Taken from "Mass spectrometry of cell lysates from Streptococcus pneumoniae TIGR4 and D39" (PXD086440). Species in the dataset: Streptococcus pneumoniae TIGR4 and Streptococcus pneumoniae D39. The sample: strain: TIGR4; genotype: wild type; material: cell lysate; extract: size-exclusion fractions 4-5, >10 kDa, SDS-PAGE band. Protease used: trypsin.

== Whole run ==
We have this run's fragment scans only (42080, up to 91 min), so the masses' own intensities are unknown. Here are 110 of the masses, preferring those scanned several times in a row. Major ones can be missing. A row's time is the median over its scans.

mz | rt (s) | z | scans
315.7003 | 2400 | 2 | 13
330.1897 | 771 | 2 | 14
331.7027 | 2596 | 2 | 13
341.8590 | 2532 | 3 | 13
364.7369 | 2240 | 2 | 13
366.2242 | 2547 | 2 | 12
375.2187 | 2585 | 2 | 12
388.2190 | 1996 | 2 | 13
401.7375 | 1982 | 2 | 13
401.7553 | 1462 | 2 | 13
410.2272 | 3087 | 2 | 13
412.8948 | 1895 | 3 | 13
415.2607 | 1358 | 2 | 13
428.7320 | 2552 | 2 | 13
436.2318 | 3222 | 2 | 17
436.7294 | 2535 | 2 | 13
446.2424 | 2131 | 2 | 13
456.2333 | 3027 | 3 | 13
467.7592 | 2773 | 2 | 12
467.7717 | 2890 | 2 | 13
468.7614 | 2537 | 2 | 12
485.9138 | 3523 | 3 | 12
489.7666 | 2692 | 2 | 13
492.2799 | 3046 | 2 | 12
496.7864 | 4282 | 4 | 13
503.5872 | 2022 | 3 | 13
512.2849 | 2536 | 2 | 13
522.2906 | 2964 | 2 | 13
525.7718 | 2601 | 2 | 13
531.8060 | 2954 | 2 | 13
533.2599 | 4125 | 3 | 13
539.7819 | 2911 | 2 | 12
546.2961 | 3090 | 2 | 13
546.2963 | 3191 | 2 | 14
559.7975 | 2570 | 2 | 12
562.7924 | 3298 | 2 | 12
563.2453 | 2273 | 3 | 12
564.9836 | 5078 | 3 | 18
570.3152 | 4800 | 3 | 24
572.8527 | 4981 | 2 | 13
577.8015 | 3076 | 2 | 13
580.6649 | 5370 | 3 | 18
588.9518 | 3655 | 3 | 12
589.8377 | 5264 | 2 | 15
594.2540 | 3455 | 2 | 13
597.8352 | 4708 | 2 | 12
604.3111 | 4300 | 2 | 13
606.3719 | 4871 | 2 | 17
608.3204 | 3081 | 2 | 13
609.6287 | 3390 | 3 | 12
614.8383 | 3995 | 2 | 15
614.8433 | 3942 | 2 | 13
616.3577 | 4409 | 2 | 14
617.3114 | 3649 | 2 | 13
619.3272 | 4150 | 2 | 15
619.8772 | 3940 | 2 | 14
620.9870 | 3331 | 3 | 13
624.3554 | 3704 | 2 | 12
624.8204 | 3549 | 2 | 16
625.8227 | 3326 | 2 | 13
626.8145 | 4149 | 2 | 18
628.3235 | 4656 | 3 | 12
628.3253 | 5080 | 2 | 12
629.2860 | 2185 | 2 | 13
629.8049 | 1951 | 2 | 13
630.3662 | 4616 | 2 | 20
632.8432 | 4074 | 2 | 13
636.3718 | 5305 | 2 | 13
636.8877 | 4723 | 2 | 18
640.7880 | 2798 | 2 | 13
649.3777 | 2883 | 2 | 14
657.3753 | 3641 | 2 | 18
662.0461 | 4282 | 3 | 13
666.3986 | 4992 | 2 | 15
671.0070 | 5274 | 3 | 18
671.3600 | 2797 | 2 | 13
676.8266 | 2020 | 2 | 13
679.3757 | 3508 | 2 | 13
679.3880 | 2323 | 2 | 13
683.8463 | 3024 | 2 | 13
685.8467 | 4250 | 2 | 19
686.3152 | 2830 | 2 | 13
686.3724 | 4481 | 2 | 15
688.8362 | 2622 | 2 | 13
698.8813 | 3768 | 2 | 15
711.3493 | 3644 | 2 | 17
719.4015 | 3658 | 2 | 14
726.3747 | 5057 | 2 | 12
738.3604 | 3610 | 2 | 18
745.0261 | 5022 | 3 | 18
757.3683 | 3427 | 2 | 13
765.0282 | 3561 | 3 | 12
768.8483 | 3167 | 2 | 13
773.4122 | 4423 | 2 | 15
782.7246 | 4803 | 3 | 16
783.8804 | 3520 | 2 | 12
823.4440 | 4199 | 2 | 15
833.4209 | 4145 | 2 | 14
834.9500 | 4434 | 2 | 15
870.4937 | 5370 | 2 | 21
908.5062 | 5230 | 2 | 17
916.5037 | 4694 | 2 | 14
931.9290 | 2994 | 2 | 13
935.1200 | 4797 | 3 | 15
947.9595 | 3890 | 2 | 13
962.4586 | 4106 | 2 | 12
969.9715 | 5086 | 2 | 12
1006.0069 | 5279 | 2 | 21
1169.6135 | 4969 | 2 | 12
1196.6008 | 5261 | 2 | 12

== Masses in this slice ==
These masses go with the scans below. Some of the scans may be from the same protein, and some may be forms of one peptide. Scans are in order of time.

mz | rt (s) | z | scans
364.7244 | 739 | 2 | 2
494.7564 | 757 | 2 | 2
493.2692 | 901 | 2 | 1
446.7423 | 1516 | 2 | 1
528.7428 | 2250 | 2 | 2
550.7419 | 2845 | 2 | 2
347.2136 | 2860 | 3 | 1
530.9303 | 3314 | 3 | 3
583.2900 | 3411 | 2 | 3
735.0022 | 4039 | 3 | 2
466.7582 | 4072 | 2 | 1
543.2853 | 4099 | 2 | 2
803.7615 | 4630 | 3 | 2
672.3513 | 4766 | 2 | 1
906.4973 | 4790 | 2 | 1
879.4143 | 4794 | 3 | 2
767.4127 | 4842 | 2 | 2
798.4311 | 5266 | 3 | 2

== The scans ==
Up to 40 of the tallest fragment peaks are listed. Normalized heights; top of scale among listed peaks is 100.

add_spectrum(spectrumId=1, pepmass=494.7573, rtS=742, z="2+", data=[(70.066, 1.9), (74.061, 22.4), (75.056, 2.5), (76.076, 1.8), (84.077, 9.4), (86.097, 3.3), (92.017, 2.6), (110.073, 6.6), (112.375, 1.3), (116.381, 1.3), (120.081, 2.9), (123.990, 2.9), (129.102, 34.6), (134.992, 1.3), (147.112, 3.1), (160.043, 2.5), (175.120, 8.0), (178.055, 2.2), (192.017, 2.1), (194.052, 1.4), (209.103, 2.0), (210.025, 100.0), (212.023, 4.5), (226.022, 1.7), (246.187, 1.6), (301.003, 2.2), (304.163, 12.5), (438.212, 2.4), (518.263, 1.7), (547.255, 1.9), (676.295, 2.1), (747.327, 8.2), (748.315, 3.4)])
Best candidate: LKAEQDER
Assignment confidence: 90%
Alternative assignments: nothing close
Peak identities: [(175.120, "y1"), (304.163, "y2"), (547.255, "y4"), (676.295, "y5"), (747.327, "y6"), (438.212, "y7 2+"), (86.097, "L/I immonium")]

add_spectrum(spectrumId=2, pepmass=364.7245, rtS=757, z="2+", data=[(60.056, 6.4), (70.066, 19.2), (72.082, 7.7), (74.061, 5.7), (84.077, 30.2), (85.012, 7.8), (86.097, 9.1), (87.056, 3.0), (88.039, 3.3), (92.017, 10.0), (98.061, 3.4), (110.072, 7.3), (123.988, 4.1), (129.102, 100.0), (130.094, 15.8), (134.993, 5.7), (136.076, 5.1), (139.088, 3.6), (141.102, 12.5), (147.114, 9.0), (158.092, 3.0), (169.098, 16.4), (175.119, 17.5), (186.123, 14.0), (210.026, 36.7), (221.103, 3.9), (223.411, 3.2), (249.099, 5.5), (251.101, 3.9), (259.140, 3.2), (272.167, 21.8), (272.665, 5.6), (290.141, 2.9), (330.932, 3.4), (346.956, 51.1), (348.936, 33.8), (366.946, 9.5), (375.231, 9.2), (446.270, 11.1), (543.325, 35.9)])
Best candidate: GKPAVTR
Assignment confidence: 98%
Alternative assignments: nothing close
Peak identities: [(175.119, "y1"), (375.231, "y3"), (446.270, "y4"), (543.325, "y5"), (272.167, "y5 2+"), (186.123, "b2"), (158.092, "y1-NH3"), (259.140, "y2-NH3"), (169.098, "b2-NH3"), (70.066, "P immonium"), (72.082, "V immonium"), (74.061, "T immonium")]

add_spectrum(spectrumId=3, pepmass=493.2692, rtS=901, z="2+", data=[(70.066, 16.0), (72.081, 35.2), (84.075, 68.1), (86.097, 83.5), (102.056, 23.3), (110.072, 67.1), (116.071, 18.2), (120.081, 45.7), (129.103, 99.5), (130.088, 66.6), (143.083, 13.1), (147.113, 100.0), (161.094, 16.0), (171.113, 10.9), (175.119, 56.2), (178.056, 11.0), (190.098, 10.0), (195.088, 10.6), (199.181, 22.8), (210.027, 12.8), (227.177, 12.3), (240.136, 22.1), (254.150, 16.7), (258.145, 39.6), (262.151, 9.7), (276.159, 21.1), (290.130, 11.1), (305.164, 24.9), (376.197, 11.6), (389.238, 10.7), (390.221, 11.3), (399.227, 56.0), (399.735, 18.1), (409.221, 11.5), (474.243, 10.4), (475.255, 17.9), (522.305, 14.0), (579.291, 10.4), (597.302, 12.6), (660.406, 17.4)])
Best candidate: STHGTLIEK
Assignment confidence: 98%
Alternative assignments: nothing close
Peak identities: [(147.113, "y1"), (276.159, "y2"), (389.238, "y3"), (399.227, "y7 2+"), (597.302, "b6"), (129.103, "y1-H2O"), (130.088, "y1-NH3"), (258.145, "y2-H2O"), (390.221, "y7-H2O 2+"), (579.291, "b6-H2O"), (161.094, "a2"), (195.088, "HG internal"), (199.181, "LI-CO internal"), (227.177, "LI internal"), (409.221, "HGTL internal"), (86.097, "L/I immonium"), (102.056, "E immonium"), (110.072, "H immonium")]

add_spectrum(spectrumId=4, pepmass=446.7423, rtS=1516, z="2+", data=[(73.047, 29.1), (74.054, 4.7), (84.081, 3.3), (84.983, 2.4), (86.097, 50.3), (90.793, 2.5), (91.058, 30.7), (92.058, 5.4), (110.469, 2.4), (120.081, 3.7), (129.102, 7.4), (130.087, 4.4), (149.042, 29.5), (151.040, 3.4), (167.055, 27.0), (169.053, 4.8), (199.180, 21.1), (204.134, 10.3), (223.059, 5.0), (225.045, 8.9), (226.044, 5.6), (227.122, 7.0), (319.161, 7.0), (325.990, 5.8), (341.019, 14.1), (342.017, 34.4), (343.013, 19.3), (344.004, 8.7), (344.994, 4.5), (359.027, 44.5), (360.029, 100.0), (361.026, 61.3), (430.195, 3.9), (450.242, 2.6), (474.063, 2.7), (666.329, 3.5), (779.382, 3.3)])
Best candidate: ILAFEDGK
Assignment confidence: 90%
Alternative assignments: nothing close
Peak identities: [(204.134, "y2"), (319.161, "y3"), (779.382, "y7"), (129.102, "y1-H2O"), (130.087, "y1-NH3"), (430.195, "y4-H2O"), (199.180, "a2"), (84.081, "K-NH3 immonium"), (86.097, "L/I immonium"), (120.081, "F immonium")]

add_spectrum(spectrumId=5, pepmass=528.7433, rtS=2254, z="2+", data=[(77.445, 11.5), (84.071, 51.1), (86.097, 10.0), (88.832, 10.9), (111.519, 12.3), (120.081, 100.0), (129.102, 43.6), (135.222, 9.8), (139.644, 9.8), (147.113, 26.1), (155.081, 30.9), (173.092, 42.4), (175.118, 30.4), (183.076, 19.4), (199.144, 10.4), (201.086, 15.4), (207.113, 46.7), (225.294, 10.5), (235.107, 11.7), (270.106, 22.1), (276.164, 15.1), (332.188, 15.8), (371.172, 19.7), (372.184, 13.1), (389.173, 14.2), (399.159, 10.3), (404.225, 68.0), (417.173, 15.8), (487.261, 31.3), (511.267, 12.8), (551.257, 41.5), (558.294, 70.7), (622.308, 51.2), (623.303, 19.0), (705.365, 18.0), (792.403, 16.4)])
Best candidate: EASFAM[+15.9949]GATR
Assignment confidence: 99%
Alternative assignments: nothing close
Peak identities: [(175.118, "y1"), (276.164, "y2"), (404.225, "y4"), (551.257, "y5"), (622.308, "y6"), (201.086, "b2"), (487.261, "y5-CH4SO"), (558.294, "y6-CH4SO"), (705.365, "y7-CH4SO"), (183.076, "b2-H2O"), (270.106, "b3-H2O"), (417.173, "b4-H2O"), (173.092, "a2"), (207.113, "SF-CO internal"), (235.107, "SF internal"), (120.081, "F immonium")]

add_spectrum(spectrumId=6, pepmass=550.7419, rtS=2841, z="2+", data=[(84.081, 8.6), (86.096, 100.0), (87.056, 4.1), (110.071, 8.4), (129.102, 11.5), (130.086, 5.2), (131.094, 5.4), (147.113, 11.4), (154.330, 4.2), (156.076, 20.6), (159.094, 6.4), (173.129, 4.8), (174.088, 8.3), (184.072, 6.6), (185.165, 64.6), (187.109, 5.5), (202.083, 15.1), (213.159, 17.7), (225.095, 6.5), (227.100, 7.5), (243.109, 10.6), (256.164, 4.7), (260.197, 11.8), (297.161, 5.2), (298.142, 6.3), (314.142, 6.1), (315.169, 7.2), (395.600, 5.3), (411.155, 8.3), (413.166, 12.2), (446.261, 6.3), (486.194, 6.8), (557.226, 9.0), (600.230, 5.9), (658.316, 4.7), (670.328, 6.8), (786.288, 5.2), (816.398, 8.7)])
Best candidate: NSIWNGDASH
Assignment confidence: 99%
Alternative assignments: nothing close
Peak identities: [(156.076, "y1"), (243.109, "y2"), (314.142, "y3"), (486.194, "y5"), (600.230, "y6"), (202.083, "b2"), (315.169, "b3"), (225.095, "y2-H2O"), (411.155, "y4-H2O"), (184.072, "b2-H2O"), (297.161, "b3-H2O"), (298.142, "b3-NH3"), (87.056, "a1"), (174.088, "a2"), (86.096, "L/I immonium"), (110.071, "H immonium"), (159.094, "W immonium")]

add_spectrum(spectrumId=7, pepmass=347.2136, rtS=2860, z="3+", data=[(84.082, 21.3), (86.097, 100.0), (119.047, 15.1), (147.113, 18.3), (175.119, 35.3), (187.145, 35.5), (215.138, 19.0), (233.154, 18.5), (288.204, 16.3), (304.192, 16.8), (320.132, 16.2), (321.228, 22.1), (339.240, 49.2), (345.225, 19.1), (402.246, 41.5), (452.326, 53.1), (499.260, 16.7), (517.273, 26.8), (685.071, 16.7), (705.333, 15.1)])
Best candidate: KPIIADGGIR
Assignment confidence: 99%
Alternative assignments: nothing close
Peak identities: [(175.119, "y1"), (288.204, "y2"), (345.225, "y3"), (402.246, "y4"), (517.273, "y5"), (339.240, "b3"), (452.326, "b4"), (499.260, "y5-H2O"), (321.228, "b3-H2O"), (84.082, "K-NH3 immonium"), (86.097, "L/I immonium")]

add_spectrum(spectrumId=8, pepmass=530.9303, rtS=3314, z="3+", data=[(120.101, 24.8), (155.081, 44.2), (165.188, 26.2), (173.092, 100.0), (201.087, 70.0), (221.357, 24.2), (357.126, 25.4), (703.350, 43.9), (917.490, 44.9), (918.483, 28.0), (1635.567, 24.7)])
Best candidate: AEADTSVTLGNHTFK
Assignment confidence: 60%
Alternative assignments: nothing close
Peak identities: [(703.350, "y6"), (917.490, "y8"), (201.087, "b2"), (173.092, "a2")]

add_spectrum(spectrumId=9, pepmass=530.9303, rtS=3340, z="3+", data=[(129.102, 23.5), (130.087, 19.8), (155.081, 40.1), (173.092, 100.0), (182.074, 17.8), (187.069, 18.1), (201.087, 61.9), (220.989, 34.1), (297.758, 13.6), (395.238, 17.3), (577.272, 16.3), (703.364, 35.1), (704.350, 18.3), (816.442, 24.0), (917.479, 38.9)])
Best candidate: AEADTSVTLGNHTFK
Assignment confidence: 90%
Alternative assignments: nothing close
Peak identities: [(703.364, "y6"), (816.442, "y7"), (917.479, "y8"), (201.087, "b2"), (129.102, "y1-H2O"), (130.087, "y1-NH3"), (173.092, "a2")]

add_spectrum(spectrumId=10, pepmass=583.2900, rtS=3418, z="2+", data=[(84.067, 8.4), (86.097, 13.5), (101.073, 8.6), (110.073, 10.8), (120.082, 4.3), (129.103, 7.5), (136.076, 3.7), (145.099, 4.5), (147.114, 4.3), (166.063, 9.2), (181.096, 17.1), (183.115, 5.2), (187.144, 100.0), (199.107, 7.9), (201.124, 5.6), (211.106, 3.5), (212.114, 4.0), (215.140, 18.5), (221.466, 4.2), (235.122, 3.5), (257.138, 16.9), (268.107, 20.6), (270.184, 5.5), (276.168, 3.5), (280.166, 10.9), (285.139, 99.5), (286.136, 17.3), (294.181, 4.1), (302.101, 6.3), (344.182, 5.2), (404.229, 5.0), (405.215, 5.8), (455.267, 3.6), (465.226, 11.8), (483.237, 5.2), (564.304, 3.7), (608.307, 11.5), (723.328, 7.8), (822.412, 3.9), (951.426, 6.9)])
Best candidate: TIEVDGEQFK
Assignment confidence: 99%
Alternative assignments: nothing close
Peak identities: [(147.114, "y1"), (294.181, "y2"), (608.307, "y5"), (723.328, "y6"), (822.412, "y7"), (951.426, "y8"), (215.140, "b2"), (344.182, "b3"), (129.103, "y1-H2O"), (404.229, "y3-H2O"), (405.215, "y3-NH3"), (187.144, "a2"), (302.101, "DGE internal"), (86.097, "L/I immonium"), (120.082, "F immonium")]

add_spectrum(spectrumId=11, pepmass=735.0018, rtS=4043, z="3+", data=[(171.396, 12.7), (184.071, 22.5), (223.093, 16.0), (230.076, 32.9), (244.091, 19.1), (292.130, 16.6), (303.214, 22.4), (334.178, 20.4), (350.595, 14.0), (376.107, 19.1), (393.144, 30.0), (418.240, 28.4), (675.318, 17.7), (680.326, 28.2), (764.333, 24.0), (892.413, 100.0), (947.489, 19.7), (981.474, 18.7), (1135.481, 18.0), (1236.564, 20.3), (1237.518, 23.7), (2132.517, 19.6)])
Best candidate: NDYQIGYLTQDPDFDDRK
Assignment confidence: 99%
Alternative assignments: nothing close
Peak identities: [(303.214, "y2"), (418.240, "y3"), (680.326, "y5"), (892.413, "y7"), (1135.481, "y9"), (1236.564, "y10"), (675.318, "y11 2+"), (230.076, "b2"), (393.144, "b3"), (376.107, "b3-NH3"), (244.091, "QD internal"), (292.130, "YQ internal"), (334.178, "IGY internal")]

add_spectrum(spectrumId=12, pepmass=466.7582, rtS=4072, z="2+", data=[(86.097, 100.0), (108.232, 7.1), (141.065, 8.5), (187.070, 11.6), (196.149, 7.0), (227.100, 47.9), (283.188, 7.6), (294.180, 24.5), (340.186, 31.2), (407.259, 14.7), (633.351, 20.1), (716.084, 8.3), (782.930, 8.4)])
Best candidate: ADIPEIFK
Assignment confidence: 99%
Alternative assignments: nothing close
Peak identities: [(294.180, "y2"), (407.259, "y3"), (633.351, "y5"), (187.070, "b2"), (227.100, "PE internal"), (340.186, "IPE internal"), (86.097, "L/I immonium")]

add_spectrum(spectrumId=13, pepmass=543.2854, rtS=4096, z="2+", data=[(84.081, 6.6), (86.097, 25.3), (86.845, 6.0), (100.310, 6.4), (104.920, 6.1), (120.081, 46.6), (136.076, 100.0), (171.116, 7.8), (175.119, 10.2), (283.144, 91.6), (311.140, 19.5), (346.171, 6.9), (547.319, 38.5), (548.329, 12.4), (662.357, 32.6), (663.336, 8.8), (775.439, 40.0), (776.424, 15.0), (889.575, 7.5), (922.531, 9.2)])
Best candidate: YFLDALSTR
Assignment confidence: 99%
Alternative assignments: nothing close
Peak identities: [(175.119, "y1"), (547.319, "y5"), (662.357, "y6"), (775.439, "y7"), (311.140, "b2"), (346.171, "y3-NH3"), (283.144, "a2"), (86.097, "L/I immonium"), (120.081, "F immonium"), (136.076, "Y immonium")]

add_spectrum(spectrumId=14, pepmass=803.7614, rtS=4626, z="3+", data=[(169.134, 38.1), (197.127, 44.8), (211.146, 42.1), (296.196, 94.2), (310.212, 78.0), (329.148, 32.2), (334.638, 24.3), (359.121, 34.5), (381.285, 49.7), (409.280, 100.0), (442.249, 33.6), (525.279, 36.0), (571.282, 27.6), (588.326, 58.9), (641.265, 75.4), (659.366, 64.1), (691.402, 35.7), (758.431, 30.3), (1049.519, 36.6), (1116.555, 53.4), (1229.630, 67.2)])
Best candidate: LPVVPANM[+15.9949]QTILDENVAEQLAK
Assignment confidence: 90%
Alternative assignments: nothing close
Peak identities: [(588.326, "y5"), (659.366, "y6"), (758.431, "y7"), (1116.555, "y10"), (1229.630, "y11"), (211.146, "b2"), (310.212, "b3"), (409.280, "b4"), (691.402, "b7"), (1049.519, "b10-H2O"), (381.285, "a4"), (169.134, "PV-CO internal"), (197.127, "PV internal"), (296.196, "PVV internal")]

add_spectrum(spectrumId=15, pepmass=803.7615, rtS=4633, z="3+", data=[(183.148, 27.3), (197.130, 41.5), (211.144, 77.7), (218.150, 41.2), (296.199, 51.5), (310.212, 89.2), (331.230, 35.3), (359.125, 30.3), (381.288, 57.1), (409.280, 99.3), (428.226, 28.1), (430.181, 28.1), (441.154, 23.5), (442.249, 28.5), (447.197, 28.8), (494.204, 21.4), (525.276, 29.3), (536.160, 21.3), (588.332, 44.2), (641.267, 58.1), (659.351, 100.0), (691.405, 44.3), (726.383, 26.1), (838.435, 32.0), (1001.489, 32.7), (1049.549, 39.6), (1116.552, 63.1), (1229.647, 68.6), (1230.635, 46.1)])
Same precursor as scan 14 and at about the same time. The peaks in common include scan 14's b2, b3, b4, b7, y5, y10 and y11.
Best candidate: LPVVPANM[+15.9949]QTILDENVAEQLAK
Assignment confidence: 90%
Alternative assignments: nothing close
Peak identities: [(218.150, "y2"), (331.230, "y3"), (588.332, "y5"), (1116.552, "y10"), (1229.647, "y11"), (211.144, "b2"), (310.212, "b3"), (409.280, "b4"), (691.405, "b7"), (838.435, "b8"), (428.226, "y8-NH3 2+"), (1049.549, "b10-H2O"), (183.148, "a2"), (381.288, "a4"), (197.130, "PV internal"), (296.199, "PVV internal")]

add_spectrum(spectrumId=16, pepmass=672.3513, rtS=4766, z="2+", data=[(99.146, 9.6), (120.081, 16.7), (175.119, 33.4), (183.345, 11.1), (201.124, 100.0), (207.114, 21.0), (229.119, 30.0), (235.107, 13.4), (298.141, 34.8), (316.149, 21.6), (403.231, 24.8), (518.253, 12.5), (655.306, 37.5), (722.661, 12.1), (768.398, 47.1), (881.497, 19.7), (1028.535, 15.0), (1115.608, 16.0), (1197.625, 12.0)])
Best candidate: DISFIIHDLDR
Assignment confidence: 99%
Alternative assignments: nothing close
Peak identities: [(175.119, "y1"), (403.231, "y3"), (518.253, "y4"), (655.306, "y5"), (768.398, "y6"), (881.497, "y7"), (1028.535, "y8"), (229.119, "b2"), (316.149, "b3"), (298.141, "b3-H2O"), (201.124, "a2"), (207.114, "SF-CO internal"), (235.107, "SF internal"), (120.081, "F immonium")]

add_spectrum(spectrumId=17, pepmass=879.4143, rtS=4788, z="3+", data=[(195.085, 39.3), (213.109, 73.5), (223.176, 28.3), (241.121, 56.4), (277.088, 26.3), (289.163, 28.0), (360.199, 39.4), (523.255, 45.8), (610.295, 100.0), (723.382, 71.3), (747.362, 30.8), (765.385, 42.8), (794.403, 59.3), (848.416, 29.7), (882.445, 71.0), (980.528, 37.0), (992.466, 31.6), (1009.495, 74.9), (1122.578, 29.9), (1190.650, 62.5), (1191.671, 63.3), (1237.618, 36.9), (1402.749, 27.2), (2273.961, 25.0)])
Best candidate: GHLQDTLTEM[+15.9949]EQDLQSAISYAGGR
Assignment confidence: 90%
Alternative assignments: nothing close
Peak identities: [(289.163, "y3"), (360.199, "y4"), (523.255, "y5"), (610.295, "y6"), (723.382, "y7"), (794.403, "y8"), (1009.495, "y10"), (1122.578, "y11"), (1237.618, "y12"), (195.085, "b2"), (765.385, "b7"), (992.466, "y10-NH3"), (747.362, "b7-H2O"), (848.416, "b8-H2O")]

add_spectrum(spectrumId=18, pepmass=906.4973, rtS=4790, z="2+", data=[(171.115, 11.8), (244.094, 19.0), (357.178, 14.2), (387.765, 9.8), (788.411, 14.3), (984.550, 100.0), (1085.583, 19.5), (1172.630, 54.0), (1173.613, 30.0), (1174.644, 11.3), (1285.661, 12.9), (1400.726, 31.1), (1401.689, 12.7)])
Best candidate: LGIQDLSTPVGELSGGLR
Assignment confidence: 90%
Alternative assignments: nothing close
Peak identities: [(788.411, "y8"), (984.550, "y10"), (1085.583, "y11"), (1172.630, "y12"), (1400.726, "y14"), (171.115, "b2"), (244.094, "QD internal"), (357.178, "IQD internal")]

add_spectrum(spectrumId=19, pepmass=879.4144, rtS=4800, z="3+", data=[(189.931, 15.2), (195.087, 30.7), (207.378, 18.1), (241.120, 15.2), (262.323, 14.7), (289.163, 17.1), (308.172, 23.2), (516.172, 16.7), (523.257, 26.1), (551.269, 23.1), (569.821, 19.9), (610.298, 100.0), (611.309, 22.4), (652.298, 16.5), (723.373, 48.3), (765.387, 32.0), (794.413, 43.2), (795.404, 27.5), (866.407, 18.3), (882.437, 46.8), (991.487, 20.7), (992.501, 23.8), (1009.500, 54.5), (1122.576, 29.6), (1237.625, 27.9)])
Same precursor as scan 17 and at about the same time. The peaks in common include scan 17's y3, y5, y6, y7, y8, y10, y11 and y12.
Best candidate: GHLQDTLTEM[+15.9949]EQDLQSAISYAGGR
Assignment confidence: 99%
Alternative assignments: nothing close
Peak identities: [(289.163, "y3"), (523.257, "y5"), (610.298, "y6"), (723.373, "y7"), (794.413, "y8"), (1009.500, "y10"), (1122.576, "y11"), (1237.625, "y12"), (195.087, "b2"), (308.172, "b3"), (652.298, "b6"), (765.387, "b7"), (991.487, "y10-H2O")]

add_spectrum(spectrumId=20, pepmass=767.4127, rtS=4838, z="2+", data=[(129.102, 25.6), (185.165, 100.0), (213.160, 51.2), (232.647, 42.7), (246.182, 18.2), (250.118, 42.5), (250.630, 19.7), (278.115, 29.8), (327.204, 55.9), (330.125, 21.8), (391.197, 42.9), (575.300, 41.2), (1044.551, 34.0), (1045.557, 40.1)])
Best candidate: VINYLQEVAEEVK
Assignment confidence: 90%
Alternative assignments: nothing close
Peak identities: [(246.182, "y2"), (575.300, "y5"), (1044.551, "y9"), (213.160, "b2"), (327.204, "b3"), (129.102, "y1-H2O"), (185.165, "a2"), (250.118, "NY-CO internal"), (278.115, "NY internal"), (391.197, "INY internal"), (1045.557, "y9 iso1")]

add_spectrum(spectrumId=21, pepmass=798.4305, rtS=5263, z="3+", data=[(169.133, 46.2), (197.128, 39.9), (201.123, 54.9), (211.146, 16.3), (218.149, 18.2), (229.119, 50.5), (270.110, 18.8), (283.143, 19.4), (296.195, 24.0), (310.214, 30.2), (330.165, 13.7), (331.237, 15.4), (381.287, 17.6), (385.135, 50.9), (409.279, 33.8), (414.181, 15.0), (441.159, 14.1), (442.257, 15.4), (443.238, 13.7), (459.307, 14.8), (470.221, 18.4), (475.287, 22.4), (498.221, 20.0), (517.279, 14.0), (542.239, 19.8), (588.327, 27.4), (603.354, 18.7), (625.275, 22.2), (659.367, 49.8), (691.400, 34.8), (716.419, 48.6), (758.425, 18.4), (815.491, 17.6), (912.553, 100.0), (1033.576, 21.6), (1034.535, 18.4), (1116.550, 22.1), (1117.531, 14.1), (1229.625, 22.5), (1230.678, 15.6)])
Compared with scan 14, the neutral mass is about 15.99 Da lighter. The peaks in common include that scan's b2, b3, b4, b7, y5, y6, y10 and y11.
Best candidate: LPVVPANMQTILDENVAEQLAK
Assignment confidence: 90%
Alternative assignments: nothing close
Peak identities: [(218.149, "y2"), (331.237, "y3"), (588.327, "y5"), (659.367, "y6"), (1116.550, "y10"), (1229.625, "y11"), (211.146, "b2"), (310.214, "b3"), (409.279, "b4"), (691.400, "b7"), (201.123, "y2-NH3"), (1034.535, "b10-NH3"), (381.287, "a4"), (296.195, "PVV internal"), (414.181, "PANM internal"), (542.239, "PANMQ internal")]

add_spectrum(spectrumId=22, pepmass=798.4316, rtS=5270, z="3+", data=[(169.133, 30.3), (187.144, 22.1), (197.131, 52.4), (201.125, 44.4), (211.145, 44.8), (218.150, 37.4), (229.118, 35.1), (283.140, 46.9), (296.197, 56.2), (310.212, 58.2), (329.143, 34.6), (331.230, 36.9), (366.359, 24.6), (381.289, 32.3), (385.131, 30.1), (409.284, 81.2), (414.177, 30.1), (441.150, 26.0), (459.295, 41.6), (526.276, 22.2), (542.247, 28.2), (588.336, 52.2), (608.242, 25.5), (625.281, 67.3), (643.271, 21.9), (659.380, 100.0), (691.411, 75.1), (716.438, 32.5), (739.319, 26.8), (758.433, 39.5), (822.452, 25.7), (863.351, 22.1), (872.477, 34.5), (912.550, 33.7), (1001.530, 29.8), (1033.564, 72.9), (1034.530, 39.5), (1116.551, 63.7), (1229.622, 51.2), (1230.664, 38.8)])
Same precursor as scan 21 and at about the same time. Shared peaks include that scan's b4, b7, y2, y3, y5, y6, y10 and y11.
Best candidate: LPVVPANMQTILDENVAEQLAK
Assignment confidence: 99%
Alternative assignments: nothing close
Peak identities: [(218.150, "y2"), (331.230, "y3"), (459.295, "y4"), (588.336, "y5"), (659.380, "y6"), (758.433, "y7"), (872.477, "y8"), (1001.530, "y9"), (1116.551, "y10"), (1229.622, "y11"), (211.145, "b2"), (310.212, "b3"), (409.284, "b4"), (691.411, "b7"), (822.452, "b8"), (201.125, "y2-NH3"), (1033.564, "b10-H2O"), (1034.530, "b10-NH3"), (229.118, "LD internal"), (283.140, "PAN internal"), (296.197, "PVV internal"), (329.143, "AEQ internal"), (414.177, "PANM internal")]

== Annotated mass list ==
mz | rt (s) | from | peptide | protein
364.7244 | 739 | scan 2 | GKPAVTR | rluD
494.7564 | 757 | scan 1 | LKAEQDER | ABC transporter, ATP-binding protein (A0A0H2UR20)
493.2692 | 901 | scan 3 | STHGTLIEK | ABC transporter, ATP-binding protein (A0A0H2UR20)
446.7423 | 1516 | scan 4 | ILAFEDGK | ABC transporter, ATP-binding protein (A0A0H2UR20)
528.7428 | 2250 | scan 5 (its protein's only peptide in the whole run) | EASFAM[+15.9949]GATR | Phosphate transport system permease protein (A0A0H2ZPH4) (rests on one peptide)
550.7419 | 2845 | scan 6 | NSIWNGDASH | guaC
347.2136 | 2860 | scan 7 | KPIIADGGIR | guaC
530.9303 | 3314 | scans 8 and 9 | AEADTSVTLGNHTFK | guaC
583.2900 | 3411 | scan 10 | TIEVDGEQFK | guaC
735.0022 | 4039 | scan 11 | NDYQIGYLTQDPDFDDRK | ABC transporter, ATP-binding protein (A0A0H2UR20)
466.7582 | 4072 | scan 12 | ADIPEIFK | rluD
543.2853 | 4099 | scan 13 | YFLDALSTR | ABC transporter, ATP-binding protein (A0A0H2UR20)
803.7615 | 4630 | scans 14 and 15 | LPVVPANM[+15.9949]QTILDENVAEQLAK | guaC
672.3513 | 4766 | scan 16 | DISFIIHDLDR | ABC transporter, ATP-binding protein (A0A0H2UR20)
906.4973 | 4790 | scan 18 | LGIQDLSTPVGELSGGLR | ABC transporter, ATP-binding protein (A0A0H2UR20)
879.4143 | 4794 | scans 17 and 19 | GHLQDTLTEM[+15.9949]EQDLQSAISYAGGR | guaC
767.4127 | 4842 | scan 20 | VINYLQEVAEEVK | ABC transporter, ATP-binding protein (A0A0H2UR20)
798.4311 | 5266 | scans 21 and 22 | LPVVPANMQTILDENVAEQLAK | guaC

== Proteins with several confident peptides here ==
- Scans 1, 3, 4, 11, 13, 16, 18 and 20: 8 peptides of ABC transporter, ATP-binding protein (SP_1553, A0A0H2UR20). These scans cover residues 21-31, 66-83, 144-161, 213-221, 243-250, 397-409, 430-438 and 505-512 of its 623 residues.
- Scans 2 and 12: 2 peptides of Pseudouridine synthase (rluD, A0A0H2ZLJ4). These scans cover residues 199-205 and 280-287 of its 295 residues.
- Scans 6, 7, 9, 10, 14, 15, 17, 19, 21 and 22: 6 peptides of GMP reductase (guaC, Q04K71). These scans cover residues 26-62, 203-212, 244-253, 281-304 and 319-328 of its 328 residues. Scan 8 may belong here too.